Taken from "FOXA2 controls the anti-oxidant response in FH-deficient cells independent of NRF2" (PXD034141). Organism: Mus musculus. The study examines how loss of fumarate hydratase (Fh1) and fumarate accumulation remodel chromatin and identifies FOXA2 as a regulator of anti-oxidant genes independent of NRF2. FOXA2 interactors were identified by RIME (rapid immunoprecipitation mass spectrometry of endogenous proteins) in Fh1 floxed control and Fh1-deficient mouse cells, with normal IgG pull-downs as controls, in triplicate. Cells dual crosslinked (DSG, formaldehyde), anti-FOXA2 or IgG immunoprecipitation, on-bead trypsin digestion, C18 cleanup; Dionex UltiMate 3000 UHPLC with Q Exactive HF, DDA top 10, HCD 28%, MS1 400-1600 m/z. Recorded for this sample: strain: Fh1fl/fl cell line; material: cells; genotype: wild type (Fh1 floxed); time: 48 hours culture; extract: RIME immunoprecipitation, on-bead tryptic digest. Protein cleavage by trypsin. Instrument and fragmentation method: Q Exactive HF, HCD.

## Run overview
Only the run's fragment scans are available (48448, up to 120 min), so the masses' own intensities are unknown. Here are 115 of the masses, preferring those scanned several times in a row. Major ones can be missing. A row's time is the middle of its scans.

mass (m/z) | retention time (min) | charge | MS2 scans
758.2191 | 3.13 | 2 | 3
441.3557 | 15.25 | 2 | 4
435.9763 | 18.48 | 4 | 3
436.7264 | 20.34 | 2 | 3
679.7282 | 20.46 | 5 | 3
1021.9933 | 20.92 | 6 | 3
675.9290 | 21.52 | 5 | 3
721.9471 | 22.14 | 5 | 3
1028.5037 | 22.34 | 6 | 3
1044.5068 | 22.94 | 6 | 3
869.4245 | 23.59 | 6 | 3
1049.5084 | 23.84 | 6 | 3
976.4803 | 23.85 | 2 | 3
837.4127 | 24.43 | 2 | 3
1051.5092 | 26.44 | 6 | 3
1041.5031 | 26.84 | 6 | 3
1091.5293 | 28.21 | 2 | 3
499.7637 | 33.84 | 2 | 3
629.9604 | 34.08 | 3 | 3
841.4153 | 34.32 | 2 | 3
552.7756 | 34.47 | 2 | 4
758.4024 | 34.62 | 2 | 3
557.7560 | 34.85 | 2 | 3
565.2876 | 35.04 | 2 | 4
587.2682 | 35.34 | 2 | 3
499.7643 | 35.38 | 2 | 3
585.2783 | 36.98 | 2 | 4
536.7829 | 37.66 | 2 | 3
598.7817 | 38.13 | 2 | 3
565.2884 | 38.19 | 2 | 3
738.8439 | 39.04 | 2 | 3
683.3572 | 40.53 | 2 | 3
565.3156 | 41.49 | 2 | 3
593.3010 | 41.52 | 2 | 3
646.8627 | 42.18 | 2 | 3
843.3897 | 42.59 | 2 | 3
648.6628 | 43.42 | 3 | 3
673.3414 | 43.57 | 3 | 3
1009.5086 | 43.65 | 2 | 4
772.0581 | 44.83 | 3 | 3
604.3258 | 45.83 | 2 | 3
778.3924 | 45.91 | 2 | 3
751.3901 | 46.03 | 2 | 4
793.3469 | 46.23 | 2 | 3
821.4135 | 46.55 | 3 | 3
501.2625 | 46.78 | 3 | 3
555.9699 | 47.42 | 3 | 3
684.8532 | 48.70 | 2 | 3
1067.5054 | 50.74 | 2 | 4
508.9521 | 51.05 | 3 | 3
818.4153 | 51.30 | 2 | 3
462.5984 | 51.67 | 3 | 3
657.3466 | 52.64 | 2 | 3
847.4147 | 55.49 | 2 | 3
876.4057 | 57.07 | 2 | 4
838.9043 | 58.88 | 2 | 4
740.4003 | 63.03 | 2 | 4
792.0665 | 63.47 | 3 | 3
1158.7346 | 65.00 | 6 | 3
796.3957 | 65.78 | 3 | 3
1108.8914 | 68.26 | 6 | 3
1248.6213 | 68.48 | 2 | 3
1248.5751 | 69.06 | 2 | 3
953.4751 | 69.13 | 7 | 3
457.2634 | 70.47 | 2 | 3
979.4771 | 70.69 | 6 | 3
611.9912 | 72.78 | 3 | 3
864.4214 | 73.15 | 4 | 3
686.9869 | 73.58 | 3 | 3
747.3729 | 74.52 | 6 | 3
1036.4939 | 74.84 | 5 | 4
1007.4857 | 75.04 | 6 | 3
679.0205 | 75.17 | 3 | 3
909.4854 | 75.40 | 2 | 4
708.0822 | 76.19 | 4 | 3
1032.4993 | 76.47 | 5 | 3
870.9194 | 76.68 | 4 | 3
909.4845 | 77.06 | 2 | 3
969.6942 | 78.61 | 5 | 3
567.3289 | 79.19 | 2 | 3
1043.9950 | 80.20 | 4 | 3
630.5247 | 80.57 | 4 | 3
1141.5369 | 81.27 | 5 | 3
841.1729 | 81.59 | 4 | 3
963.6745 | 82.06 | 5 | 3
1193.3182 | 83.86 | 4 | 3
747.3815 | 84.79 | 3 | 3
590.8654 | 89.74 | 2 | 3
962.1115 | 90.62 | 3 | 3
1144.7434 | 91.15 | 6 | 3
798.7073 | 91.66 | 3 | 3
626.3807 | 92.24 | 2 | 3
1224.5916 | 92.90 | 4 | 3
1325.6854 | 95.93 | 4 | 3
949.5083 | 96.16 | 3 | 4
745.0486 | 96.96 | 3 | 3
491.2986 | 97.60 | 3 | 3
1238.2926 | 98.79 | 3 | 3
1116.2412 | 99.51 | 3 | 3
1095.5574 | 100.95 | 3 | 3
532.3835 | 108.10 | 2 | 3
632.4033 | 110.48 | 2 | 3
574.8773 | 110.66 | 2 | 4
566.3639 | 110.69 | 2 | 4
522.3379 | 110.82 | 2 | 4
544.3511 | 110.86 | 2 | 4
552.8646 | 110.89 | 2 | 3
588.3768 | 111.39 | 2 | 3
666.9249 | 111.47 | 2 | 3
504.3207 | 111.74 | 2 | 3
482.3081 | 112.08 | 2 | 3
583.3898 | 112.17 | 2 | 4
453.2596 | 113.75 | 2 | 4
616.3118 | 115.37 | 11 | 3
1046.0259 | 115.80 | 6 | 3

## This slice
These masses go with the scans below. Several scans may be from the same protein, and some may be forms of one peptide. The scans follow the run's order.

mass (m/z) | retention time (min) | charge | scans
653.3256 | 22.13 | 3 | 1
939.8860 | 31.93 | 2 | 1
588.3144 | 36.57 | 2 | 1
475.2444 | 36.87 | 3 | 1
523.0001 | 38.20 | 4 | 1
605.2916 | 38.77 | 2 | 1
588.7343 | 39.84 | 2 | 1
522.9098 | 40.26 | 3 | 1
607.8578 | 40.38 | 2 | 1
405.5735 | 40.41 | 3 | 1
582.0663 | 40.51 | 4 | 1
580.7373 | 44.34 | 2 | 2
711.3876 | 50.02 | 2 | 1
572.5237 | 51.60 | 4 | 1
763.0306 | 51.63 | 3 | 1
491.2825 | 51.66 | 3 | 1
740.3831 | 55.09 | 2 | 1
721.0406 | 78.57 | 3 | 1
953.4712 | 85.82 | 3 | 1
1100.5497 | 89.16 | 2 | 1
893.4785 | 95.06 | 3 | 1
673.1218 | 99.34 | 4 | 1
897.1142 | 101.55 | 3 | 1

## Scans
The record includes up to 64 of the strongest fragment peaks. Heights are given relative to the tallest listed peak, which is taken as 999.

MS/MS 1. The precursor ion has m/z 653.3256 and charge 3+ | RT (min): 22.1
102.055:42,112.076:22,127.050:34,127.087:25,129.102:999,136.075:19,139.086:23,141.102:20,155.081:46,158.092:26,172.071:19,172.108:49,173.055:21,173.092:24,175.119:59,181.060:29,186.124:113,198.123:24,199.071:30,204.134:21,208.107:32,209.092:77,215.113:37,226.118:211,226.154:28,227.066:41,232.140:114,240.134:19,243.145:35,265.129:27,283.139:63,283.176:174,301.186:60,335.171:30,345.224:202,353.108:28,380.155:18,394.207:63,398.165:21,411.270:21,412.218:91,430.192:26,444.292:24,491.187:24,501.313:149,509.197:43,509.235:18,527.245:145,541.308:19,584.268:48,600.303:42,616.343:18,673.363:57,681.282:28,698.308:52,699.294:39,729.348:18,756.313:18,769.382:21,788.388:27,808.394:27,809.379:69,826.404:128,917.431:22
Sequences that fit: {"KKEEEIDIDVDDPAVSR": "tentative, 60%", "another sequence or form": "tentative, 40%"}
From: Transient receptor potential cation channel subfamily M member 1 (Trpm1, Q2TV84), if the peptide is right
Peak annotations:
102.055:42 "E immonium",112.076:22 "?",127.050:34 "?",127.087:25 "?",129.102:999 "b2(2+)",136.075:19 "?",139.086:23 "?",141.102:20 "?",155.081:46 "?",158.092:26 "y1-17",172.071:19 "?",172.108:49 "y3-18(2+)",173.055:21 "?",173.092:24 "?",175.119:59 "y1",181.060:29 "?",186.124:113 "?",198.123:24 "?",199.071:30 "?",204.134:21 "?",208.107:32 "?",209.092:77 "?",215.113:37 "?",226.118:211 "?",226.154:28 "?",227.066:41 "?",232.140:114 "?",240.134:19 "?",243.145:35 "?",265.129:27 "?",283.139:63 "?",283.176:174 "?",301.186:60 "?",335.171:30 "?",345.224:202 "?",353.108:28 "?",380.155:18 "?",394.207:63 "?",398.165:21 "?",411.270:21 "?",412.218:91 "?",430.192:26 "?",444.292:24 "?",491.187:24 "?",501.313:149 "?",509.197:43 "?",509.235:18 "?",527.245:145 "?",541.308:19 "?",584.268:48 "?",600.303:42 "b10(2+)",616.343:18 "?",673.363:57 "?",681.282:28 "?",698.308:52 "?",699.294:39 "?",729.348:18 "?",756.313:18 "?",769.382:21 "?",788.388:27 "?",808.394:27 "?",809.379:69 "?",826.404:128 "?",917.431:22 "?"

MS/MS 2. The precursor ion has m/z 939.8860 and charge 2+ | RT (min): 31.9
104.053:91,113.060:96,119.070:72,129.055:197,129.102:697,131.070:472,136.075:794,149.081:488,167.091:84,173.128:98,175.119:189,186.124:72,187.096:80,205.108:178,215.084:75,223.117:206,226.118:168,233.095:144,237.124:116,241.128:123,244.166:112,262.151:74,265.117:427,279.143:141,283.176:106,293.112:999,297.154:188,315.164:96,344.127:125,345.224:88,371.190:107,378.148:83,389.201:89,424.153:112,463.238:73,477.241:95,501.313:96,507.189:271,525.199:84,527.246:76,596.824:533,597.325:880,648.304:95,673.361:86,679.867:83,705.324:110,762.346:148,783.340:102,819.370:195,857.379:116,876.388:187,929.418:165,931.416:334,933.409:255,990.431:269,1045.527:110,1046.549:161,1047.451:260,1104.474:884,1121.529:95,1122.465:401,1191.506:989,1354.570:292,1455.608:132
Sequences that fit: {"YEMTYSGGGGGGGGGGGGGTSR": "firm, 99%"}
From: Desmoplakin (Dsp, E9Q557)
Peak annotations:
104.053:91 "M immonium",113.060:96 "?",119.070:72 "?",129.055:197 "?",129.102:697 "?",131.070:472 "?",136.075:794 "Y immonium",149.081:488 "?",167.091:84 "?",173.128:98 "?",175.119:189 "y1",186.124:72 "?",187.096:80 "?",205.108:178 "?",215.084:75 "int MT-18",223.117:206 "?",226.118:168 "?",233.095:144 "int MT",237.124:116 "?",241.128:123 "?",244.166:112 "?",262.151:74 "y2",265.117:427 "a2",279.143:141 "?",283.176:106 "?",293.112:999 "b2",297.154:188 "?",315.164:96 "?",344.127:125 "?",345.224:88 "?",371.190:107 "?",378.148:83 "?",389.201:89 "?",424.153:112 "b3",463.238:73 "?",477.241:95 "y5",501.313:96 "?",507.189:271 "b4-18",525.199:84 "b4",527.246:76 "?",596.824:533 "?",597.325:880 "?",648.304:95 "y8",673.361:86 "?",679.867:83 "?",705.324:110 "y9",762.346:148 "y10",783.340:102 "?",819.370:195 "y11",857.379:116 "?",876.388:187 "y12",929.418:165 "?",931.416:334 "?",933.409:255 "y13",990.431:269 "y14",1045.527:110 "?",1046.549:161 "?",1047.451:260 "y15",1104.474:884 "y16",1121.529:95 "?",1122.465:401 "?",1191.506:989 "y17",1354.570:292 "y18",1455.608:132 "y19"

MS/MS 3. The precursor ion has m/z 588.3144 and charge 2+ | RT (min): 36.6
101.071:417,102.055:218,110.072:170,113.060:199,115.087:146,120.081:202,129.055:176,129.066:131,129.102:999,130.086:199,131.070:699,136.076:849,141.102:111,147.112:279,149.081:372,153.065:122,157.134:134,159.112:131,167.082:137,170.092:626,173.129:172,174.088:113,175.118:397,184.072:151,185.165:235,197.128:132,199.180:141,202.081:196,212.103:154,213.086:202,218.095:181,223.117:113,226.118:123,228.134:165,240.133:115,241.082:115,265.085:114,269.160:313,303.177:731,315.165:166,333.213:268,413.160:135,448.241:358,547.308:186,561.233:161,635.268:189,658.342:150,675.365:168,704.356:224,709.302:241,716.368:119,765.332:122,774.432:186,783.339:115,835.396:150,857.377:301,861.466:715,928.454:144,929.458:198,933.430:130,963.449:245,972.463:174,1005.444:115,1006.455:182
Sequences that fit: {"GGSISVQVN(deam)SVK": "firm, 99%"}
From: Nucleolar and coiled-body phosphoprotein 1 (Nolc1, E9Q5C9)
Peak annotations:
101.071:417 "Q immonium",102.055:218 "?",110.072:170 "?",113.060:199 "?",115.087:146 "?",120.081:202 "?",129.055:176 "?",129.066:131 "?",129.102:999 "y1-18",130.086:199 "y1-17",131.070:699 "?",136.076:849 "?",141.102:111 "?",147.112:279 "y1",149.081:372 "?",153.065:122 "?",157.134:134 "?",159.112:131 "?",167.082:137 "?",170.092:626 "?",173.129:172 "?",174.088:113 "a3",175.118:397 "?",184.072:151 "b3-18",185.165:235 "?",197.128:132 "?",199.180:141 "?",202.081:196 "b3",212.103:154 "?",213.086:202 "?",218.095:181 "?",223.117:113 "?",226.118:123 "?",228.134:165 "?",240.133:115 "?",241.082:115 "?",265.085:114 "?",269.160:313 "?",303.177:731 "?",315.165:166 "b4",333.213:268 "y3",413.160:135 "?",448.241:358 "y4",547.308:186 "y5",561.233:161 "?",635.268:189 "?",658.342:150 "y6-17",675.365:168 "y6",704.356:224 "?",709.302:241 "?",716.368:119 "?",765.332:122 "?",774.432:186 "y7",783.339:115 "?",835.396:150 "?",857.377:301 "?",861.466:715 "y8",928.454:144 "?",929.458:198 "?",933.430:130 "?",963.449:245 "?",972.463:174 "?",1005.444:115 "?",1006.455:182 "?"

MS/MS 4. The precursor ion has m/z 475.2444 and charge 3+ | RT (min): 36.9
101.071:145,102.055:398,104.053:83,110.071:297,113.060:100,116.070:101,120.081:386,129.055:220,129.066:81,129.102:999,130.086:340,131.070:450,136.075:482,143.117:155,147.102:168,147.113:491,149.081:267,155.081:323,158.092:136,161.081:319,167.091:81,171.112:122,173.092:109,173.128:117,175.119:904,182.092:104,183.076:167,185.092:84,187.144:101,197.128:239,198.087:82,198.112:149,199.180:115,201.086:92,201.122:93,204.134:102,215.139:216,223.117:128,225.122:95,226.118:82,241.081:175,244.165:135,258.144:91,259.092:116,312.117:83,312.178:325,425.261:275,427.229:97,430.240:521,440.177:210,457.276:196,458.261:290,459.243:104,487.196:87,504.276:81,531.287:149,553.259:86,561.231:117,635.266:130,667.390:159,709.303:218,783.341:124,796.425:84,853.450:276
Sequences that fit: {"QAEEIGEK(glut)LHR": "good, 90%"}
From: Plectin (Plec, Q9QXS1)
Peak annotations:
101.071:145 "a1",102.055:398 "E immonium",104.053:83 "?",110.071:297 "H immonium",113.060:100 "?",116.070:101 "?",120.081:386 "?",129.055:220 "?",129.066:81 "?",129.102:999 "?",130.086:340 "?",131.070:450 "?",136.075:482 "?",143.117:155 "?",147.102:168 "?",147.113:491 "?",149.081:267 "?",155.081:323 "?",158.092:136 "y1-17",161.081:319 "?",167.091:81 "?",171.112:122 "?",173.092:109 "?",173.128:117 "?",175.119:904 "y1",182.092:104 "b2-18",183.076:167 "b2-17",185.092:84 "?",187.144:101 "?",197.128:239 "?",198.087:82 "?",198.112:149 "?",199.180:115 "?",201.086:92 "?",201.122:93 "?",204.134:102 "?",215.139:216 "?",223.117:128 "?",225.122:95 "?",226.118:82 "?",241.081:175 "?",244.165:135 "?",258.144:91 "?",259.092:116 "?",312.117:83 "b3-17",312.178:325 "y2",425.261:275 "y3",427.229:97 "y6(2+)",430.240:521 "?",440.177:210 "b4-18",457.276:196 "?",458.261:290 "?",459.243:104 "?",487.196:87 "?",504.276:81 "?",531.287:149 "?",553.259:86 "b5-18",561.231:117 "?",635.266:130 "?",667.390:159 "y4",709.303:218 "?",783.341:124 "?",796.425:84 "y5",853.450:276 "y6"

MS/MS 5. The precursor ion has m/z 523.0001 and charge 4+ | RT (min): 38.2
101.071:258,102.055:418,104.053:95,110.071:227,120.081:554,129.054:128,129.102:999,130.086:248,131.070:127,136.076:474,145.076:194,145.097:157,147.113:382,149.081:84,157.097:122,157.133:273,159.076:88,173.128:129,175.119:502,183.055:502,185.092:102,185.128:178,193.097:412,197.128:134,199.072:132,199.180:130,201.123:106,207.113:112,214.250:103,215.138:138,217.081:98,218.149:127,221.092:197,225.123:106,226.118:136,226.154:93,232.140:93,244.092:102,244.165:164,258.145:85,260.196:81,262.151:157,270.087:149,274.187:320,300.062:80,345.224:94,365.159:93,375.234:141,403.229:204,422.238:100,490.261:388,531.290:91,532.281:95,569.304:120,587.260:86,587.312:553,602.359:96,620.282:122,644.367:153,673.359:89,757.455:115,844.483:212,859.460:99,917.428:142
Sequences that fit: {"GYLN(deam)KDTHDQLSEPSEVR": "tentative, 55%", "GYLNKDTHDQ(deam)LSEPSEVR": "speculative, 25%", "another sequence or form": "speculative, 20%"}
The peaks do not settle the modification site.
From: Plectin (Plec, Q9QXS1), if the peptide is right
Peak annotations, assuming the first:
101.071:258 "Q immonium",102.055:418 "E immonium",104.053:95 "?",110.071:227 "H immonium",120.081:554 "?",129.054:128 "?",129.102:999 "?",130.086:248 "?",131.070:127 "?",136.076:474 "Y immonium",145.076:194 "?",145.097:157 "?",147.113:382 "?",149.081:84 "?",157.097:122 "?",157.133:273 "?",159.076:88 "?",173.128:129 "?",175.119:502 "y1",183.055:502 "?",185.092:102 "?",185.128:178 "?",193.097:412 "a2",197.128:134 "?",199.072:132 "?",199.180:130 "?",201.123:106 "?",207.113:112 "?",214.250:103 "?",215.138:138 "?",217.081:98 "?",218.149:127 "?",221.092:197 "b2",225.123:106 "?",226.118:136 "?",226.154:93 "?",232.140:93 "?",244.092:102 "?",244.165:164 "?",258.145:85 "?",260.196:81 "?",262.151:157 "?",270.087:149 "?",274.187:320 "y2",300.062:80 "?",345.224:94 "?",365.159:93 "?",375.234:141 "?",403.229:204 "y3",422.238:100 "?",490.261:388 "y4",531.290:91 "?",532.281:95 "?",569.304:120 "y5-18",587.260:86 "b10(2+)",587.312:553 "y5",602.359:96 "?",620.282:122 "?",644.367:153 "?",673.359:89 "?",757.455:115 "?",844.483:212 "?",859.460:99 "?",917.428:142 "?"

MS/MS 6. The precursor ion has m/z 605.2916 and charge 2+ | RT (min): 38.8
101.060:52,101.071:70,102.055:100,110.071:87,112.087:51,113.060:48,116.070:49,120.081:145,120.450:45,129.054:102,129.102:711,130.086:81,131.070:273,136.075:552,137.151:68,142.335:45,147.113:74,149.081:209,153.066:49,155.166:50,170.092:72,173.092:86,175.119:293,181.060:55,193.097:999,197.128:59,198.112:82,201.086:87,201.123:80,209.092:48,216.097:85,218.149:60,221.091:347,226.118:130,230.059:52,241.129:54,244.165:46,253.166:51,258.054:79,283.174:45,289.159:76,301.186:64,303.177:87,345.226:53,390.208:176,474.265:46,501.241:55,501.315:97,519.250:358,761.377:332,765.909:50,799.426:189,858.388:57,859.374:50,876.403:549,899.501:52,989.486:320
Sequences that fit: {"GYLDK(glut)ETNR": "good, 90%"}
From: Plectin (Plec, Q9QXS1)
Peak annotations:
101.060:52 "?",101.071:70 "?",102.055:100 "E immonium",110.071:87 "?",112.087:51 "R-17 immonium",113.060:48 "?",116.070:49 "?",120.081:145 "?",120.450:45 "?",129.054:102 "?",129.102:711 "?",130.086:81 "?",131.070:273 "?",136.075:552 "Y immonium",137.151:68 "?",142.335:45 "?",147.113:74 "?",149.081:209 "?",153.066:49 "?",155.166:50 "?",170.092:72 "?",173.092:86 "?",175.119:293 "y1",181.060:55 "?",193.097:999 "a2",197.128:59 "?",198.112:82 "?",201.086:87 "?",201.123:80 "?",209.092:48 "?",216.097:85 "int TN",218.149:60 "?",221.091:347 "b2",226.118:130 "?",230.059:52 "?",241.129:54 "?",244.165:46 "?",253.166:51 "?",258.054:79 "?",283.174:45 "?",289.159:76 "y2",301.186:64 "?",303.177:87 "?",345.226:53 "?",390.208:176 "y3",474.265:46 "?",501.241:55 "y4-18",501.315:97 "?",519.250:358 "y4",761.377:332 "y5",765.909:50 "?",799.426:189 "?",858.388:57 "y6-18",859.374:50 "y6-17",876.403:549 "y6",899.501:52 "?",989.486:320 "y7"

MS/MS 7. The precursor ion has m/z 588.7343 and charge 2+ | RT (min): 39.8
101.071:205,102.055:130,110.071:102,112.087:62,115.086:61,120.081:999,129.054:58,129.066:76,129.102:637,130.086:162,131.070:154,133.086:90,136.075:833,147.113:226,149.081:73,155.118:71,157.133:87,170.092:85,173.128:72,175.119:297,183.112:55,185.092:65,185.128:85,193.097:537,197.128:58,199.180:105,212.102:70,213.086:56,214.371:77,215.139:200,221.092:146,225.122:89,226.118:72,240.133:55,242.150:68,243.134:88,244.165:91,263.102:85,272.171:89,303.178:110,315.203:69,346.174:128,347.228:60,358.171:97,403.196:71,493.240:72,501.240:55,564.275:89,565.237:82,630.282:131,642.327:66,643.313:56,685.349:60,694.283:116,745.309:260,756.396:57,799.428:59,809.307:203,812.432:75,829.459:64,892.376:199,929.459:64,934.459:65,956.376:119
Sequences that fit: {"GYFDEEM(ox)NR": "firm, 99%"}
From: Plectin (Plec, Q9QXS1)
Peak annotations:
101.071:205 "?",102.055:130 "E immonium",110.071:102 "?",112.087:62 "R-17 immonium",115.086:61 "?",120.081:999 "F immonium",129.054:58 "?",129.066:76 "?",129.102:637 "?",130.086:162 "?",131.070:154 "?",133.086:90 "?",136.075:833 "Y immonium",147.113:226 "?",149.081:73 "?",155.118:71 "?",157.133:87 "?",170.092:85 "?",173.128:72 "?",175.119:297 "y1",183.112:55 "?",185.092:65 "?",185.128:85 "?",193.097:537 "a2",197.128:58 "?",199.180:105 "?",212.102:70 "?",213.086:56 "?",214.371:77 "?",215.139:200 "?",221.092:146 "b2",225.122:89 "?",226.118:72 "?",240.133:55 "?",242.150:68 "?",243.134:88 "?",244.165:91 "?",263.102:85 "?",272.171:89 "?",303.178:110 "?",315.203:69 "?",346.174:128 "?",347.228:60 "?",358.171:97 "?",403.196:71 "?",493.240:72 "?",501.240:55 "y4-64",564.275:89 "?",565.237:82 "y4",630.282:131 "y5-64",642.327:66 "?",643.313:56 "?",685.349:60 "?",694.283:116 "y5",745.309:260 "y6-64",756.396:57 "?",799.428:59 "?",809.307:203 "y6",812.432:75 "?",829.459:64 "?",892.376:199 "y7-64",929.459:64 "?",934.459:65 "?",956.376:119 "y7"

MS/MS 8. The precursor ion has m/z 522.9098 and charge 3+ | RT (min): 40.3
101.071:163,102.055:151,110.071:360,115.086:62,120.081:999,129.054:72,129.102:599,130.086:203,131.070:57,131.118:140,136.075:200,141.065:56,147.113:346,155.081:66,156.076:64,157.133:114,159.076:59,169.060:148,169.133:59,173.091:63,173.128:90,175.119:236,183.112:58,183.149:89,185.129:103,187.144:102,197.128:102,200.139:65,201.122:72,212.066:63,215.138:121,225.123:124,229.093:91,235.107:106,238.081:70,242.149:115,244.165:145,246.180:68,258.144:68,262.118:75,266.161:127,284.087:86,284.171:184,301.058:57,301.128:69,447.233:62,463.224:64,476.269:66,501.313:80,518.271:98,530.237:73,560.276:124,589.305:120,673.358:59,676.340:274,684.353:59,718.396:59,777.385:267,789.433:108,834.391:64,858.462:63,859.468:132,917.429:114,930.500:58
Sequences that fit: {"EGDFNNLTSAAYHK": "firm, 99%"}
From: Periodic tryptophan protein 2 homolog (Pwp2, Q8BU03)
Peak annotations:
101.071:163 "?",102.055:151 "a1",110.071:360 "H immonium",115.086:62 "?",120.081:999 "F immonium",129.054:72 "?",129.102:599 "y1-18",130.086:203 "y1-17",131.070:57 "?",131.118:140 "?",136.075:200 "Y immonium",141.065:56 "?",147.113:346 "y1",155.081:66 "?",156.076:64 "?",157.133:114 "?",159.076:59 "a2",169.060:148 "b2-18",169.133:59 "?",173.091:63 "?",173.128:90 "?",175.119:236 "?",183.112:58 "?",183.149:89 "?",185.129:103 "?",187.144:102 "int LT-28",197.128:102 "int LT-18",200.139:65 "?",201.122:72 "?",212.066:63 "?",215.138:121 "int LT",225.123:124 "?",229.093:91 "int NN",235.107:106 "int AY",238.081:70 "?",242.149:115 "?",244.165:145 "?",246.180:68 "?",258.144:68 "?",262.118:75 "int FN",266.161:127 "y2-18",284.087:86 "b3-18",284.171:184 "y2",301.058:57 "?",301.128:69 "int YH",447.233:62 "y3",463.224:64 "?",476.269:66 "?",501.313:80 "?",518.271:98 "y4",530.237:73 "?",560.276:124 "?",589.305:120 "y5",673.358:59 "?",676.340:274 "y6",684.353:59 "?",718.396:59 "?",777.385:267 "y7",789.433:108 "?",834.391:64 "?",858.462:63 "?",859.468:132 "?",917.429:114 "?",930.500:58 "?"

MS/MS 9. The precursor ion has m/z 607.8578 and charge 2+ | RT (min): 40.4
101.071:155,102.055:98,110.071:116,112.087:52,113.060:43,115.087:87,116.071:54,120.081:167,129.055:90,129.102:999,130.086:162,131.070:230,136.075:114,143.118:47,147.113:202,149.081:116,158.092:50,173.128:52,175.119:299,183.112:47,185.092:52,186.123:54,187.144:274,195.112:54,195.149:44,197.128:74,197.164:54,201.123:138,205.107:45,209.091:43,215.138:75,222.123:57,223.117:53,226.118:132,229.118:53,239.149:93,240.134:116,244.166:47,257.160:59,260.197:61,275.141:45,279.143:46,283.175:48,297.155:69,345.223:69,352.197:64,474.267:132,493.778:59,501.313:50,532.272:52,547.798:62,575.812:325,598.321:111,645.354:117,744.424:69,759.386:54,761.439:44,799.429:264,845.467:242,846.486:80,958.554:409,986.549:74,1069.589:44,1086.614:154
Sequences that fit: {"KQITVEELVR": "firm, 99%"}
From: Plectin (Plec, Q9QXS1)
Peak annotations:
101.071:155 "Q immonium",102.055:98 "E immonium",110.071:116 "?",112.087:52 "R-17 immonium",113.060:43 "?",115.087:87 "?",116.071:54 "?",120.081:167 "?",129.055:90 "?",129.102:999 "?",130.086:162 "?",131.070:230 "?",136.075:114 "?",143.118:47 "?",147.113:202 "?",149.081:116 "?",158.092:50 "y1-17",173.128:52 "?",175.119:299 "y1",183.112:47 "?",185.092:52 "?",186.123:54 "?",187.144:274 "?",195.112:54 "?",195.149:44 "?",197.128:74 "?",197.164:54 "?",201.123:138 "?",205.107:45 "?",209.091:43 "?",215.138:75 "?",222.123:57 "?",223.117:53 "?",226.118:132 "?",229.118:53 "?",239.149:93 "b2-18",240.134:116 "b2-17",244.166:47 "?",257.160:59 "b2",260.197:61 "?",275.141:45 "?",279.143:46 "?",283.175:48 "?",297.155:69 "?",345.223:69 "?",352.197:64 "?",474.267:132 "?",493.778:59 "?",501.313:50 "?",532.272:52 "?",547.798:62 "?",575.812:325 "?",598.321:111 "?",645.354:117 "y5",744.424:69 "y6",759.386:54 "?",761.439:44 "?",799.429:264 "?",845.467:242 "y7",846.486:80 "?",958.554:409 "y8",986.549:74 "?",1069.589:44 "y9-17",1086.614:154 "y9"

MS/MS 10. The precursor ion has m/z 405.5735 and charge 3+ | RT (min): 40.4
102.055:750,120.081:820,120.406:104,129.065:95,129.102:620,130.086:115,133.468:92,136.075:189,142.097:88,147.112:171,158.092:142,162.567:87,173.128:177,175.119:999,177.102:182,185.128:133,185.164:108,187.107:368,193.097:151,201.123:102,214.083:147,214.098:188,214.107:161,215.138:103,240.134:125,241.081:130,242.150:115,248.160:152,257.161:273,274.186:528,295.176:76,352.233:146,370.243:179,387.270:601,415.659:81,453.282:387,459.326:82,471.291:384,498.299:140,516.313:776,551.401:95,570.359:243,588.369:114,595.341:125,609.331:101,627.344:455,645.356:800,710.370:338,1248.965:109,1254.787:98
The same neutral mass as scan 9, in a different charge state and at about the same time. The peaks in common include scan 9's b2, y1 and y5.
Sequences that fit: {"KQITVEELVR": "firm, 99%"}
From: Plectin (Plec, Q9QXS1)
Peak annotations:
102.055:750 "E immonium",120.081:820 "b2-18(2+)",120.406:104 "?",129.065:95 "?",129.102:620 "?",130.086:115 "?",133.468:92 "?",136.075:189 "?",142.097:88 "?",147.112:171 "?",158.092:142 "y1-17",162.567:87 "?",173.128:177 "int TV-28",175.119:999 "y1",177.102:182 "?",185.128:133 "?",185.164:108 "?",187.107:368 "?",193.097:151 "?",201.123:102 "int TV",214.083:147 "?",214.098:188 "?",214.107:161 "?",215.138:103 "int IT",240.134:125 "b2-17",241.081:130 "?",242.150:115 "int QI",248.160:152 "?",257.161:273 "b2",274.186:528 "y2",295.176:76 "?",352.233:146 "b3-18",370.243:179 "b3",387.270:601 "y3",415.659:81 "?",453.282:387 "b4-18",459.326:82 "?",471.291:384 "b4",498.299:140 "y4-18",516.313:776 "y4",551.401:95 "?",570.359:243 "b5",588.369:114 "?",595.341:125 "?",609.331:101 "?",627.344:455 "y5-18",645.356:800 "y5",710.370:338 "?",1248.965:109 "?",1254.787:98 "?"

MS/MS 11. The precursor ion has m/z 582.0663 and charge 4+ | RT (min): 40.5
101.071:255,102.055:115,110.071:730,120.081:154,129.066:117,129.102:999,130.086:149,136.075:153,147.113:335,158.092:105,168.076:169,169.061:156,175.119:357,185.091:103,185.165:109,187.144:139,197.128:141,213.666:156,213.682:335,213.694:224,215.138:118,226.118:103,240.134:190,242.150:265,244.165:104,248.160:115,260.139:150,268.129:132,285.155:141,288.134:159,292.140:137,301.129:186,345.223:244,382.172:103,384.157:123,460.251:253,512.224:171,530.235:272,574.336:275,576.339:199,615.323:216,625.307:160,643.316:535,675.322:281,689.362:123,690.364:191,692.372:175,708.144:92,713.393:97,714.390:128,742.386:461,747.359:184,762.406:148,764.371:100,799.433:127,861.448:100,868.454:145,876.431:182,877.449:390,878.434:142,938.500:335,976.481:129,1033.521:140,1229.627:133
Sequences that fit: {"HYQTLVIQLPGHPQHQTVTK": "firm, 99%"}
From: Desmoplakin (Dsp, E9Q557)
Peak annotations:
101.071:255 "Q immonium",102.055:115 "?",110.071:730 "H immonium",120.081:154 "?",129.066:117 "?",129.102:999 "y1-18",130.086:149 "y1-17",136.075:153 "Y immonium",147.113:335 "y1",158.092:105 "?",168.076:169 "?",169.061:156 "?",175.119:357 "?",185.091:103 "?",185.165:109 "?",187.144:139 "?",197.128:141 "?",213.666:156 "?",213.682:335 "?",213.694:224 "?",215.138:118 "?",226.118:103 "?",240.134:190 "?",242.150:265 "?",244.165:104 "?",248.160:115 "y2",260.139:150 "?",268.129:132 "?",285.155:141 "?",288.134:159 "?",292.140:137 "int PGH",301.129:186 "b2",345.223:244 "?",382.172:103 "?",384.157:123 "?",460.251:253 "?",512.224:171 "b4-18",530.235:272 "b4",574.336:275 "?",576.339:199 "y5",615.323:216 "y11(2+)",625.307:160 "b5-18",643.316:535 "b5",675.322:281 "?",689.362:123 "?",690.364:191 "?",692.372:175 "?",708.144:92 "?",713.393:97 "y6",714.390:128 "a6",742.386:461 "b6",747.359:184 "?",762.406:148 "?",764.371:100 "?",799.433:127 "?",861.448:100 "?",868.454:145 "?",876.431:182 "?",877.449:390 "?",878.434:142 "?",938.500:335 "y8",976.481:129 "?",1033.521:140 "?",1229.627:133 "y11"

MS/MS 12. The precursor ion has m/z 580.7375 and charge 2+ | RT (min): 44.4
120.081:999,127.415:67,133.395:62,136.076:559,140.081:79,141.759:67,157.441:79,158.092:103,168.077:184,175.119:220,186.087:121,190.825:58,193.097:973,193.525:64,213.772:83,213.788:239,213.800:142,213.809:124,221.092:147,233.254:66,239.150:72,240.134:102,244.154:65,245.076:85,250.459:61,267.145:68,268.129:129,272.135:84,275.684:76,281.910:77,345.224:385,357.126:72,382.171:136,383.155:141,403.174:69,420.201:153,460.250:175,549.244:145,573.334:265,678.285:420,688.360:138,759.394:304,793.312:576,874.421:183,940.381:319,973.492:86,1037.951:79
Against scan 7, the neutral mass is about 15.99 Da lighter. Recurring here: that scan's b2 and y1. Moved by the same mass: scan 7's y4 to 549.244, y5 to 678.285, y6 to 793.312, y7 to 940.381.
Sequences that fit: {"GYFDEEMNR": "firm, 99%"}
From: Plectin (Plec, Q9QXS1)
Peak annotations:
120.081:999 "F immonium",127.415:67 "?",133.395:62 "?",136.076:559 "Y immonium",140.081:79 "?",141.759:67 "?",157.441:79 "?",158.092:103 "y1-17",168.077:184 "?",175.119:220 "y1",186.087:121 "?",190.825:58 "?",193.097:973 "a2",193.525:64 "?",213.772:83 "?",213.788:239 "?",213.800:142 "?",213.809:124 "?",221.092:147 "b2",233.254:66 "?",239.150:72 "?",240.134:102 "?",244.154:65 "?",245.076:85 "int DE",250.459:61 "?",267.145:68 "?",268.129:129 "?",272.135:84 "y2-17",275.684:76 "?",281.910:77 "?",345.224:385 "?",357.126:72 "?",382.171:136 "?",383.155:141 "?",403.174:69 "y3-17",420.201:153 "y3",460.250:175 "?",549.244:145 "y4",573.334:265 "?",678.285:420 "y5",688.360:138 "?",759.394:304 "?",793.312:576 "y6",874.421:183 "?",940.381:319 "y7",973.492:86 "?",1037.951:79 "?"

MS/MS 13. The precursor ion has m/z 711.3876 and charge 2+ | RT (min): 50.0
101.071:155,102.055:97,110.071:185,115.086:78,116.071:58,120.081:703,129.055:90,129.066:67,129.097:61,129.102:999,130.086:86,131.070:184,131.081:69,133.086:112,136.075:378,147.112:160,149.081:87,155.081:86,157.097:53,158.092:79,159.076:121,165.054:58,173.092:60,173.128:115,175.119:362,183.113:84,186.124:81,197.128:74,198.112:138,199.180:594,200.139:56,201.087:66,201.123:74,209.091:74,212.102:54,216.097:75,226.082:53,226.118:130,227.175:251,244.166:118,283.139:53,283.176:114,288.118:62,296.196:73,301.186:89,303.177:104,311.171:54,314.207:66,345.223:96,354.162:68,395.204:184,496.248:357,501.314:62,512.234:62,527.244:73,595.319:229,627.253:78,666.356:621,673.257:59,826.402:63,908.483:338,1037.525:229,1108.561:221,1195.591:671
Sequences that fit: {"LLSAEK(gg)AVTGYR": "good, 90%"}
From: Plectin (Plec, Q9QXS1)
Peak annotations:
101.071:155 "?",102.055:97 "E immonium",110.071:185 "?",115.086:78 "?",116.071:58 "?",120.081:703 "?",129.055:90 "?",129.066:67 "?",129.097:61 "?",129.102:999 "?",130.086:86 "?",131.070:184 "?",131.081:69 "int SA-28",133.086:112 "?",136.075:378 "Y immonium",147.112:160 "?",149.081:87 "?",155.081:86 "?",157.097:53 "?",158.092:79 "y1-17",159.076:121 "int SA",165.054:58 "?",173.092:60 "int AE-28",173.128:115 "int LS-28",175.119:362 "y1",183.113:84 "int LS-18",186.124:81 "?",197.128:74 "?",198.112:138 "?",199.180:594 "a2",200.139:56 "?",201.087:66 "int AE",201.123:74 "int LS",209.091:74 "?",212.102:54 "?",216.097:75 "?",226.082:53 "?",226.118:130 "?",227.175:251 "b2",244.166:118 "?",283.139:53 "?",283.176:114 "?",288.118:62 "int SAE",296.196:73 "b3-18",301.186:89 "?",303.177:104 "?",311.171:54 "?",314.207:66 "b3",345.223:96 "?",354.162:68 "?",395.204:184 "y3",496.248:357 "y4",501.314:62 "?",512.234:62 "?",527.244:73 "?",595.319:229 "y5",627.253:78 "?",666.356:621 "y6",673.257:59 "?",826.402:63 "?",908.483:338 "y7",1037.525:229 "y8",1108.561:221 "y9",1195.591:671 "y10"

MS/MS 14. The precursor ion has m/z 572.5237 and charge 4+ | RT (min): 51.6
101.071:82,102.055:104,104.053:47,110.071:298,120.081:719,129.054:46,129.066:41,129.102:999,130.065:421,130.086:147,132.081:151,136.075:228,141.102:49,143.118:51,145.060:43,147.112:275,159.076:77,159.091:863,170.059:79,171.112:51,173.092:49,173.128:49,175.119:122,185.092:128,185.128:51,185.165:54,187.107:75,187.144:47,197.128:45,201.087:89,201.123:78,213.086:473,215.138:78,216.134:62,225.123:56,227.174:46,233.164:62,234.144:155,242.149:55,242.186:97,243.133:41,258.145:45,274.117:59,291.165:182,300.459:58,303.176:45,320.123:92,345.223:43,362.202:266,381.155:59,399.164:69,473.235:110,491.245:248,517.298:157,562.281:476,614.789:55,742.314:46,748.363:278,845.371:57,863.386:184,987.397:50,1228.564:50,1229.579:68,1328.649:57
Sequences that fit: {"LKEEFQHAMGGVPDWAEAGSK": "firm, 99%"}
From: U3 small nucleolar RNA-associated protein 18 homolog (Utp18, Q5SSI6)
Peak annotations:
101.071:82 "Q immonium",102.055:104 "E immonium",104.053:47 "M immonium",110.071:298 "H immonium",120.081:719 "F immonium",129.054:46 "?",129.066:41 "int AG",129.102:999 "y1-18",130.065:421 "?",130.086:147 "y1-17",132.081:151 "?",136.075:228 "?",141.102:49 "?",143.118:51 "?",145.060:43 "int GS",147.112:275 "y1",159.076:77 "?",159.091:863 "W immonium",170.059:79 "?",171.112:51 "?",173.092:49 "y4-17(2+)",173.128:49 "?",175.119:122 "?",185.092:128 "int PD-28",185.128:51 "?",185.165:54 "?",187.107:75 "?",187.144:47 "?",197.128:45 "int VP",201.087:89 "int AE",201.123:78 "?",213.086:473 "int PD",215.138:78 "?",216.134:62 "y2-18",225.123:56 "?",227.174:46 "?",233.164:62 "?",234.144:155 "y2",242.149:55 "?",242.186:97 "b2",243.133:41 "?",258.145:45 "int KE",274.117:59 "?",291.165:182 "y3",300.459:58 "?",303.176:45 "?",320.123:92 "?",345.223:43 "?",362.202:266 "y4",381.155:59 "?",399.164:69 "int PDW",473.235:110 "y5-18",491.245:248 "y5",517.298:157 "?",562.281:476 "y6",614.789:55 "b11(2+)",742.314:46 "?",748.363:278 "y7",845.371:57 "y8-18",863.386:184 "y8",987.397:50 "?",1228.564:50 "b11",1229.579:68 "?",1328.649:57 "?"

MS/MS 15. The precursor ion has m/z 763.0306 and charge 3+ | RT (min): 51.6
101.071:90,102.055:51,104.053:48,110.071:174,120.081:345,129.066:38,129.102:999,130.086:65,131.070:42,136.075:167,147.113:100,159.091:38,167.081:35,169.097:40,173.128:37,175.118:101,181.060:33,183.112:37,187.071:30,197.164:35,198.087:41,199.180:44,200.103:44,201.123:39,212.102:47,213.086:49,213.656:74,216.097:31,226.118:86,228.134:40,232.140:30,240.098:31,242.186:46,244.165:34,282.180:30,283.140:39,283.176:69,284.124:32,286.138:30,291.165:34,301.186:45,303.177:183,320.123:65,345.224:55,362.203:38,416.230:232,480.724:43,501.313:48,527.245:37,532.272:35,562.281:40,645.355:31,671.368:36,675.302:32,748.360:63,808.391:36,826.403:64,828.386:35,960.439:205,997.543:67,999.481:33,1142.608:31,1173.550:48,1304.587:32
The same neutral mass as scan 14, at another charge and at about the same time. The peaks in common include scan 14's b2, y1, y3, y4, y6 and y7.
Sequences that fit: {"LKEEFQHAMGGVPDWAEAGSK": "good, 90%"}
From: U3 small nucleolar RNA-associated protein 18 homolog (Utp18, Q5SSI6)
Peak annotations:
101.071:90 "Q immonium",102.055:51 "E immonium",104.053:48 "M immonium",110.071:174 "H immonium",120.081:345 "F immonium",129.066:38 "?",129.102:999 "y1-18",130.086:65 "y1-17",131.070:42 "?",136.075:167 "?",147.113:100 "y1",159.091:38 "W immonium",167.081:35 "?",169.097:40 "?",173.128:37 "?",175.118:101 "?",181.060:33 "?",183.112:37 "?",187.071:30 "?",197.164:35 "?",198.087:41 "int AGS-18",199.180:44 "?",200.103:44 "?",201.123:39 "?",212.102:47 "?",213.086:49 "?",213.656:74 "?",216.097:31 "int AGS",226.118:86 "?",228.134:40 "?",232.140:30 "?",240.098:31 "?",242.186:46 "b2",244.165:34 "?",282.180:30 "?",283.140:39 "?",283.176:69 "?",284.124:32 "?",286.138:30 "?",291.165:34 "y3",301.186:45 "?",303.177:183 "?",320.123:65 "?",345.224:55 "?",362.203:38 "y4",416.230:232 "?",480.724:43 "y9(2+)",501.313:48 "?",527.245:37 "?",532.272:35 "?",562.281:40 "y6",645.355:31 "?",671.368:36 "?",675.302:32 "?",748.360:63 "y7",808.391:36 "?",826.403:64 "?",828.386:35 "?",960.439:205 "y9",997.543:67 "?",999.481:33 "?",1142.608:31 "?",1173.550:48 "y12",1304.587:32 "y13"

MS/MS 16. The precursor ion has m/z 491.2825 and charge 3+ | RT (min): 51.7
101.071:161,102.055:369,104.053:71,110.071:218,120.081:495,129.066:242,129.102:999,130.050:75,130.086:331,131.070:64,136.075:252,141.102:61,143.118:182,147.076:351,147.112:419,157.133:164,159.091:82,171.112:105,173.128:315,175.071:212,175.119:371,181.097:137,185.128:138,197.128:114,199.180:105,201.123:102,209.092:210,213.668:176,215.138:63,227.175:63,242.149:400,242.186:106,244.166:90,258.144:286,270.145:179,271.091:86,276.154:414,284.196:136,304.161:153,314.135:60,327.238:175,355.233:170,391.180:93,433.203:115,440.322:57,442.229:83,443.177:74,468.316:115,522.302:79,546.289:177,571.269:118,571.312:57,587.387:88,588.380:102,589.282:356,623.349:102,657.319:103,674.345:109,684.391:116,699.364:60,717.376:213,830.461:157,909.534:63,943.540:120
Sequences that fit: {"SSIAGLLLKPTN(deam)EK": "firm, 99%"}
From: Plectin (Plec, Q9QXS1)
Peak annotations:
101.071:161 "?",102.055:369 "E immonium",104.053:71 "?",110.071:218 "?",120.081:495 "?",129.066:242 "?",129.102:999 "y1-18",130.050:75 "?",130.086:331 "y1-17",131.070:64 "?",136.075:252 "?",141.102:61 "?",143.118:182 "?",147.076:351 "a2",147.112:419 "y1",157.133:164 "?",159.091:82 "?",171.112:105 "?",173.128:315 "?",175.071:212 "b2",175.119:371 "?",181.097:137 "?",185.128:138 "?",197.128:114 "?",199.180:105 "?",201.123:102 "?",209.092:210 "?",213.668:176 "?",215.138:63 "?",227.175:63 "?",242.149:400 "int IAG",242.186:106 "?",244.166:90 "?",258.144:286 "y2-18",270.145:179 "b3-18",271.091:86 "?",276.154:414 "y2",284.196:136 "int GLL",304.161:153 "?",314.135:60 "int PTN(deam)",327.238:175 "?",355.233:170 "int IAGL",391.180:93 "y3",433.203:115 "?",440.322:57 "?",442.229:83 "int KPTN(deam)",443.177:74 "int PTN(deam)E",468.316:115 "?",522.302:79 "?",546.289:177 "?",571.269:118 "y5-18",571.312:57 "?",587.387:88 "?",588.380:102 "?",589.282:356 "y5",623.349:102 "?",657.319:103 "?",674.345:109 "?",684.391:116 "y13-17(2+)",699.364:60 "y6-18",717.376:213 "y6",830.461:157 "y7",909.534:63 "?",943.540:120 "y8"

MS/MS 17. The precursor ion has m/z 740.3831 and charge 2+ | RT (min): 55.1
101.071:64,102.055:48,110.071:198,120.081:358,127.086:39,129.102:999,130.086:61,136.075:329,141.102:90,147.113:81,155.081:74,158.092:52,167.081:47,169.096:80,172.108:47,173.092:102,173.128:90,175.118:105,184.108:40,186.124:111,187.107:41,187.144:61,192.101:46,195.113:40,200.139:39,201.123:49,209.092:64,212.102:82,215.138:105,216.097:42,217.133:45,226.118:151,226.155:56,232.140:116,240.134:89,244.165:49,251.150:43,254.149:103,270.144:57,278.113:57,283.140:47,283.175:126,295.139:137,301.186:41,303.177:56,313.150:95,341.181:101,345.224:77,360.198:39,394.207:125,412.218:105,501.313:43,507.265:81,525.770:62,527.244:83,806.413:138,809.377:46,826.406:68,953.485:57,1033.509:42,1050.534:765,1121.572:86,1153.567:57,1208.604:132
Sequences that fit: {"ATVSAPFGK(glut)FQGR": "good, 90%"}
From: Plectin (Plec, Q9QXS1)
Peak annotations:
101.071:64 "Q immonium",102.055:48 "?",110.071:198 "?",120.081:358 "F immonium",127.086:39 "?",129.102:999 "?",130.086:61 "?",136.075:329 "?",141.102:90 "?",147.113:81 "?",155.081:74 "b2-18",158.092:52 "y1-17",167.081:47 "?",169.096:80 "?",172.108:47 "?",173.092:102 "b2",173.128:90 "?",175.118:105 "y1",184.108:40 "?",186.124:111 "?",187.107:41 "?",187.144:61 "?",192.101:46 "?",195.113:40 "?",200.139:39 "?",201.123:49 "?",209.092:64 "?",212.102:82 "?",215.138:105 "?",216.097:42 "?",217.133:45 "?",226.118:151 "?",226.155:56 "?",232.140:116 "y2",240.134:89 "?",244.165:49 "a3",251.150:43 "?",254.149:103 "b3-18",270.144:57 "?",278.113:57 "?",283.140:47 "?",283.175:126 "?",295.139:137 "?",301.186:41 "?",303.177:56 "?",313.150:95 "?",341.181:101 "b4-18",345.224:77 "?",360.198:39 "y3",394.207:125 "?",412.218:105 "b5-18",501.313:43 "?",507.265:81 "y4",525.770:62 "y8(2+)",527.244:83 "?",806.413:138 "y6",809.377:46 "?",826.406:68 "?",953.485:57 "y7",1033.509:42 "y8-17",1050.534:765 "y8",1121.572:86 "y9",1153.567:57 "?",1208.604:132 "y10"

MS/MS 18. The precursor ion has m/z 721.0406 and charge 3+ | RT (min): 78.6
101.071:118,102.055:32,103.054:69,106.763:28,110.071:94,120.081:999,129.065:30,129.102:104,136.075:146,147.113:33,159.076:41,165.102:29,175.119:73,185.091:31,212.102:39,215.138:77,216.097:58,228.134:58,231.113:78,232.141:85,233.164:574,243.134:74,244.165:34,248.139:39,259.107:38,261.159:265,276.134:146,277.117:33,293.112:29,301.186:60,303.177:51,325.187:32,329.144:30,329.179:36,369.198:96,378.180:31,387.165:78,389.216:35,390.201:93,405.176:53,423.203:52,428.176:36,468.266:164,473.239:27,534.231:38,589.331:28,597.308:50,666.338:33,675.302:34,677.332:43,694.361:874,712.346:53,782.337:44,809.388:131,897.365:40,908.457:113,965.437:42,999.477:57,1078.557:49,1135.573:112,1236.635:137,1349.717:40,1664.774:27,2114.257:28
Sequences that fit: {"FLEFQFLTGGLVDPEVHGR": "firm, 99%"}
From: Desmoplakin (Dsp, E9Q557)
Peak annotations:
101.071:118 "Q immonium",102.055:32 "E immonium",103.054:69 "?",106.763:28 "?",110.071:94 "H immonium",120.081:999 "F immonium",129.065:30 "?",129.102:104 "?",136.075:146 "?",147.113:33 "?",159.076:41 "int TG",165.102:29 "?",175.119:73 "y1",185.091:31 "?",212.102:39 "?",215.138:77 "int LT",216.097:58 "int TGG",228.134:58 "int GGL",231.113:78 "?",232.141:85 "y2",233.164:574 "a2",243.134:74 "int LE",244.165:34 "?",248.139:39 "int FQ-28",259.107:38 "int EF-18",261.159:265 "b2",276.134:146 "int FQ",277.117:33 "int EF",293.112:29 "?",301.186:60 "?",303.177:51 "?",325.187:32 "?",329.144:30 "?",329.179:36 "int LTGG",369.198:96 "y3",378.180:31 "?",387.165:78 "int EFQ-18",389.216:35 "int QFL",390.201:93 "b3",405.176:53 "int EFQ",423.203:52 "int FQF",428.176:36 "?",468.266:164 "y4",473.239:27 "?",534.231:38 "?",589.331:28 "?",597.308:50 "y5",666.338:33 "?",675.302:34 "?",677.332:43 "y6-17",694.361:874 "y6",712.346:53 "?",782.337:44 "?",809.388:131 "y7",897.365:40 "?",908.457:113 "y8",965.437:42 "?",999.477:57 "?",1078.557:49 "y10",1135.573:112 "y11",1236.635:137 "y12",1349.717:40 "y13",1664.774:27 "?",2114.257:28 "?"

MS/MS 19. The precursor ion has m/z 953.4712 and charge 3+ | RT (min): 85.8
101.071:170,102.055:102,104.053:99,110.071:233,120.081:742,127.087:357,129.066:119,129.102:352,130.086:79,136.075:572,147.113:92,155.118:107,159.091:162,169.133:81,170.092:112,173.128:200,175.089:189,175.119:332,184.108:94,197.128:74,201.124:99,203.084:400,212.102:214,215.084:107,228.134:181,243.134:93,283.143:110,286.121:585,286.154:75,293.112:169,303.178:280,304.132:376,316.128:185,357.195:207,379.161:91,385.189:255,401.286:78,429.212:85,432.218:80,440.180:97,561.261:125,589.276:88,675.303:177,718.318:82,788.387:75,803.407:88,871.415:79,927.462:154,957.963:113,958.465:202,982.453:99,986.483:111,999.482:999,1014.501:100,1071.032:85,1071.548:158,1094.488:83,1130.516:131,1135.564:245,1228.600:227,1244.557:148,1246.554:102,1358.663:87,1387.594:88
Sequences that fit: {"AMTVWELISSEYFTEEQRQELLR": "good, 90%"}
From: Plectin (Plec, Q9QXS1)
Peak annotations:
101.071:170 "Q immonium",102.055:102 "E immonium",104.053:99 "M immonium",110.071:233 "?",120.081:742 "F immonium",127.087:357 "?",129.066:119 "?",129.102:352 "?",130.086:79 "?",136.075:572 "Y immonium",147.113:92 "?",155.118:107 "?",159.091:162 "W immonium",169.133:81 "?",170.092:112 "?",173.128:200 "?",175.089:189 "a2",175.119:332 "y1",184.108:94 "?",197.128:74 "?",201.124:99 "?",203.084:400 "b2",212.102:214 "?",215.084:107 "?",228.134:181 "?",243.134:93 "?",283.143:110 "?",286.121:585 "b3-18",286.154:75 "?",293.112:169 "?",303.178:280 "?",304.132:376 "b3",316.128:185 "?",357.195:207 "?",379.161:91 "?",385.189:255 "b4-18",401.286:78 "y3",429.212:85 "int WEL",432.218:80 "?",440.180:97 "int EYF",561.261:125 "?",589.276:88 "b5",675.303:177 "?",718.318:82 "b6",788.387:75 "?",803.407:88 "?",871.415:79 "?",927.462:154 "?",957.963:113 "y15(2+)",958.465:202 "y15(2+)+i",982.453:99 "?",986.483:111 "?",999.482:999 "?",1014.501:100 "y16(2+)",1071.032:85 "y17(2+)",1071.548:158 "?",1094.488:83 "?",1130.516:131 "?",1135.564:245 "y18(2+)",1228.600:227 "y19(2+)",1244.557:148 "?",1246.554:102 "?",1358.663:87 "?",1387.594:88 "?"

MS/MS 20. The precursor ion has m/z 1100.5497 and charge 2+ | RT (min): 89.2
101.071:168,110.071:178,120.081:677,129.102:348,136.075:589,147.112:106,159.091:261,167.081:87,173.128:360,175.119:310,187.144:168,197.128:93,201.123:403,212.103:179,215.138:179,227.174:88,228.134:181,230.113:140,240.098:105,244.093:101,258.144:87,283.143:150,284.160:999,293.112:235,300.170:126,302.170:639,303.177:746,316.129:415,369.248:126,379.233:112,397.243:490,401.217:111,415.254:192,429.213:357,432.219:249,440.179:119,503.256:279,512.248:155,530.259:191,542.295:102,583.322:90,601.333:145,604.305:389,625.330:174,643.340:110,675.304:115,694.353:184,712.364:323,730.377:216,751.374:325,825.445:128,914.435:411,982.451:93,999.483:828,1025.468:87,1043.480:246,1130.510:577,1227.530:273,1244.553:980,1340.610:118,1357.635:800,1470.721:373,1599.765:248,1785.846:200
Sequences that fit: {"TVTIWEIINSEYFTAEQR": "firm, 99%"}
From: Plectin (Plec, Q9QXS1)
Peak annotations:
101.071:168 "Q immonium",110.071:178 "?",120.081:677 "F immonium",129.102:348 "?",136.075:589 "Y immonium",147.112:106 "?",159.091:261 "W immonium",167.081:87 "?",173.128:360 "a2",175.119:310 "y1",187.144:168 "int TI-28",197.128:93 "int TI-18",201.123:403 "b2",212.103:179 "?",215.138:179 "int TI",227.174:88 "int II",228.134:181 "int IN",230.113:140 "?",240.098:105 "?",244.093:101 "?",258.144:87 "?",283.143:150 "?",284.160:999 "b3-18",293.112:235 "int EY",300.170:126 "int IW",302.170:639 "b3",303.177:746 "y2",316.129:415 "int WE",369.248:126 "?",379.233:112 "?",397.243:490 "b4-18",401.217:111 "int TIW",415.254:192 "b4",429.213:357 "int IWE",432.219:249 "y3",440.179:119 "int EYF",503.256:279 "y4",512.248:155 "?",530.259:191 "int TIWE",542.295:102 "int IWEI",583.322:90 "b5-18",601.333:145 "b5",604.305:389 "y5",625.330:174 "?",643.340:110 "?",675.304:115 "?",694.353:184 "?",712.364:323 "b6-18",730.377:216 "b6",751.374:325 "y6",825.445:128 "b7-18",914.435:411 "y7",982.451:93 "?",999.483:828 "?",1025.468:87 "y8-18",1043.480:246 "y8",1130.510:577 "y9",1227.530:273 "y10-17",1244.553:980 "y10",1340.610:118 "y11-17",1357.635:800 "y11",1470.721:373 "y12",1599.765:248 "y13",1785.846:200 "y14"

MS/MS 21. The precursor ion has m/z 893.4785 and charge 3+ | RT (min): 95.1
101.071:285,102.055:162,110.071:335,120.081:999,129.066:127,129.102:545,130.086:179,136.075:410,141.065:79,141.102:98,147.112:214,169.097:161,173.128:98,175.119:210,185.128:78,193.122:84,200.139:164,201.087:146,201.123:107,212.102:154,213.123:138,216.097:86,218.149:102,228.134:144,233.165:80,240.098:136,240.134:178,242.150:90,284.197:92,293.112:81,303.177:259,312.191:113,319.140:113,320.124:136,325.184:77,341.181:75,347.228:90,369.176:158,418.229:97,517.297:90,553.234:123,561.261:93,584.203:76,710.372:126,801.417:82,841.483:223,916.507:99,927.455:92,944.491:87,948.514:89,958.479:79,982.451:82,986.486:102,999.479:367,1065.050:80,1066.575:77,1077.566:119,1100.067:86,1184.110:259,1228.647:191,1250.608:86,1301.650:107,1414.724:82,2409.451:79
Sequences that fit: {"(fo)-ALVPAAELLDSGVISHELYQQLQR": "speculative, 35%", "another sequence or form": "fair, 65%"}
From: Plectin (Plec, Q9QXS1), if the peptide is right
Peak annotations:
101.071:285 "Q immonium",102.055:162 "E immonium",110.071:335 "H immonium",120.081:999 "?",129.066:127 "?",129.102:545 "?",130.086:179 "?",136.075:410 "Y immonium",141.065:79 "?",141.102:98 "?",147.112:214 "?",169.097:161 "?",173.128:98 "?",175.119:210 "y1",185.128:78 "a2",193.122:84 "?",200.139:164 "?",201.087:146 "?",201.123:107 "?",212.102:154 "?",213.123:138 "b2",216.097:86 "?",218.149:102 "?",228.134:144 "?",233.165:80 "?",240.098:136 "?",240.134:178 "int PAA",242.150:90 "?",284.197:92 "a3",293.112:81 "?",303.177:259 "y2",312.191:113 "b3",319.140:113 "?",320.124:136 "?",325.184:77 "?",341.181:75 "?",347.228:90 "?",369.176:158 "int PAAE",418.229:97 "y6(2+)",517.297:90 "?",553.234:123 "?",561.261:93 "?",584.203:76 "?",710.372:126 "?",801.417:82 "b16(2+)",841.483:223 "?",916.507:99 "?",927.455:92 "?",944.491:87 "?",948.514:89 "y7",958.479:79 "?",982.451:82 "?",986.486:102 "?",999.479:367 "?",1065.050:80 "?",1066.575:77 "?",1077.566:119 "y8",1100.067:86 "y19(2+)",1184.110:259 "y21(2+)",1228.647:191 "?",1250.608:86 "?",1301.650:107 "y10",1414.724:82 "y11",2409.451:79 "?"

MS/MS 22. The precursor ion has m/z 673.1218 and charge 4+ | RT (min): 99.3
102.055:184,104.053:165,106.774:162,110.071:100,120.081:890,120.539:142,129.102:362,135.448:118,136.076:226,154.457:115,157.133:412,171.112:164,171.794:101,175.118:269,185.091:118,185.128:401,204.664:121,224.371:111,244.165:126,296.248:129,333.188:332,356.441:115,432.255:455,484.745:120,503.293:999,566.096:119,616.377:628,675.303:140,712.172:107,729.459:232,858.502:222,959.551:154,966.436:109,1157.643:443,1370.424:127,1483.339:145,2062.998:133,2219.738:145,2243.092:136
Sequences that fit: {"AIMNLVTGVTSLAFNPTTEILAVASR": "good, 90%"}
From: U3 small nucleolar RNA-associated protein 18 homolog (Utp18, Q5SSI6)
Peak annotations:
102.055:184 "E immonium",104.053:165 "M immonium",106.774:162 "?",110.071:100 "?",120.081:890 "F immonium",120.539:142 "?",129.102:362 "?",135.448:118 "?",136.076:226 "?",154.457:115 "?",157.133:412 "a2",171.112:164 "int AV",171.794:101 "?",175.118:269 "y1",185.091:118 "?",185.128:401 "b2",204.664:121 "?",224.371:111 "?",244.165:126 "?",296.248:129 "?",333.188:332 "y3",356.441:115 "?",432.255:455 "y4",484.745:120 "?",503.293:999 "y5",566.096:119 "?",616.377:628 "y6",675.303:140 "?",712.172:107 "?",729.459:232 "y7",858.502:222 "y8",959.551:154 "y9",966.436:109 "?",1157.643:443 "y11",1370.424:127 "?",1483.339:145 "?",2062.998:133 "?",2219.738:145 "?",2243.092:136 "?"

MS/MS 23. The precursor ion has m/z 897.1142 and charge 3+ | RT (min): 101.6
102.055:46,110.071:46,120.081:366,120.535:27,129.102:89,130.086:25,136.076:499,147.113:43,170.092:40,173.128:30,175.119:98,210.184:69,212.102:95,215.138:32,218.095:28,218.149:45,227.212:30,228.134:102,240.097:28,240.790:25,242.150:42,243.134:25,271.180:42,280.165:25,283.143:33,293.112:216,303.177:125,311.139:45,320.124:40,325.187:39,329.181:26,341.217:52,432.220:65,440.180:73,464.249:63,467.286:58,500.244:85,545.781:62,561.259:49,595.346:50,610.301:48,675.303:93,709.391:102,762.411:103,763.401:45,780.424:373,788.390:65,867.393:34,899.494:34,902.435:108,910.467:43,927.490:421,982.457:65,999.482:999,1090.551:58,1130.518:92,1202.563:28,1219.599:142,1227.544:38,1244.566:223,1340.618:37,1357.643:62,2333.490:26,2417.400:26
Relative to scan 20, the neutral mass is about 489.24 Da heavier. The peaks in common include scan 20's y1, y2, y3, y9, y10 and y11. Shifted by that mass: that scan's b5 to 1090.551 (b9 here), b6 to 1219.599 (b10 here).
Sequences that fit: {"FQ(deam)GRTVTIWEIINSEYFTAEQR": "fair, 80%", "another sequence or form": "speculative, 20%"}
From: Plectin (Plec, Q9QXS1), if the peptide is right
Peak annotations:
102.055:46 "E immonium",110.071:46 "?",120.081:366 "F immonium",120.535:27 "?",129.102:89 "?",130.086:25 "?",136.076:499 "Y immonium",147.113:43 "?",170.092:40 "?",173.128:30 "?",175.119:98 "y1",210.184:69 "?",212.102:95 "?",215.138:32 "?",218.095:28 "?",218.149:45 "?",227.212:30 "?",228.134:102 "?",240.097:28 "?",240.790:25 "?",242.150:42 "?",243.134:25 "?",271.180:42 "?",280.165:25 "?",283.143:33 "?",293.112:216 "?",303.177:125 "y2",311.139:45 "?",320.124:40 "?",325.187:39 "?",329.181:26 "?",341.217:52 "int IIN",432.220:65 "y3",440.180:73 "int EYF",464.249:63 "?",467.286:58 "?",500.244:85 "?",545.781:62 "b9(2+)",561.259:49 "?",595.346:50 "?",610.301:48 "b10(2+)",675.303:93 "?",709.391:102 "?",762.411:103 "?",763.401:45 "?",780.424:373 "b13(2+)",788.390:65 "?",867.393:34 "?",899.494:34 "?",902.435:108 "?",910.467:43 "?",927.490:421 "?",982.457:65 "?",999.482:999 "?",1090.551:58 "b9",1130.518:92 "y9",1202.563:28 "b10-17",1219.599:142 "b10",1227.544:38 "y10-17",1244.566:223 "y10",1340.618:37 "y11-17",1357.643:62 "y11",2333.490:26 "?",2417.400:26 "?"

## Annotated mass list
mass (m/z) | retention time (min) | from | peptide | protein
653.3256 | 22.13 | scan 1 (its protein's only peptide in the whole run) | KKEEEIDIDVDDPAVSR (uncertain) | Trpm1, if the peptide is right (rests on one peptide)
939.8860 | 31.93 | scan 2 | YEMTYSGGGGGGGGGGGGGTSR | Dsp
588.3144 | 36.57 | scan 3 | GGSISVQVN(deam)SVK | Nolc1
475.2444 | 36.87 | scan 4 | QAEEIGEK(glut)LHR | Plec
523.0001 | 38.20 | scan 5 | GYLN(deam)KDTHDQLSEPSEVR (uncertain) | Plec, if the peptide is right
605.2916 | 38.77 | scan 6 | GYLDK(glut)ETNR | Plec
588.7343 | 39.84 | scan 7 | GYFDEEM(ox)NR | Plec
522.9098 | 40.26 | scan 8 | EGDFNNLTSAAYHK | Pwp2
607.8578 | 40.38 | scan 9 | KQITVEELVR | Plec
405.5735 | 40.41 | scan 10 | KQITVEELVR | Plec
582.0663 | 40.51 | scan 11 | HYQTLVIQLPGHPQHQTVTK | Dsp
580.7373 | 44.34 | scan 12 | GYFDEEMNR | Plec
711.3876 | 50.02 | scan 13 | LLSAEK(gg)AVTGYR | Plec
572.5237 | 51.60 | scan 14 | LKEEFQHAMGGVPDWAEAGSK | Utp18
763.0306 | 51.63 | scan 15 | LKEEFQHAMGGVPDWAEAGSK | Utp18
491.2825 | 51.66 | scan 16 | SSIAGLLLKPTN(deam)EK | Plec
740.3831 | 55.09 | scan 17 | ATVSAPFGK(glut)FQGR | Plec
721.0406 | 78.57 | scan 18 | FLEFQFLTGGLVDPEVHGR | Dsp
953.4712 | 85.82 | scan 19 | AMTVWELISSEYFTEEQRQELLR | Plec
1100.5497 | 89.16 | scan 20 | TVTIWEIINSEYFTAEQR | Plec
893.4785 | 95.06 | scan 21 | (fo)-ALVPAAELLDSGVISHELYQQLQR (only a guess) | Plec, if the peptide is right
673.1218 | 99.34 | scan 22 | AIMNLVTGVTSLAFNPTTEILAVASR | Utp18
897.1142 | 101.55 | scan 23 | FQ(deam)GRTVTIWEIINSEYFTAEQR (uncertain) | Plec, if the peptide is right

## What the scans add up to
- Scans 2, 11 and 18: 3 peptides of Desmoplakin (Dsp, E9Q557). These scans cover residues 28-49, 630-649 and 2738-2756 of its 2883 residues.
- Scans 4, 6, 7, 9, 10, 12, 13, 16, 17, 19 and 20: 9 peptides of Plectin (Plec, Q9QXS1). These scans cover residues 2554-2564, 2840-2853, 2977-2985, 3052-3082, 3239-3250, 3305-3313, 3394-3416 and 4034-4043 of its 4691 residues. Scans 5, 21 and 23 may belong here too.
- Scans 14, 15 and 22: 2 peptides of U3 small nucleolar RNA-associated protein 18 homolog (Utp18, Q5SSI6). These scans cover residues 177-197 and 464-489 of its 552 residues.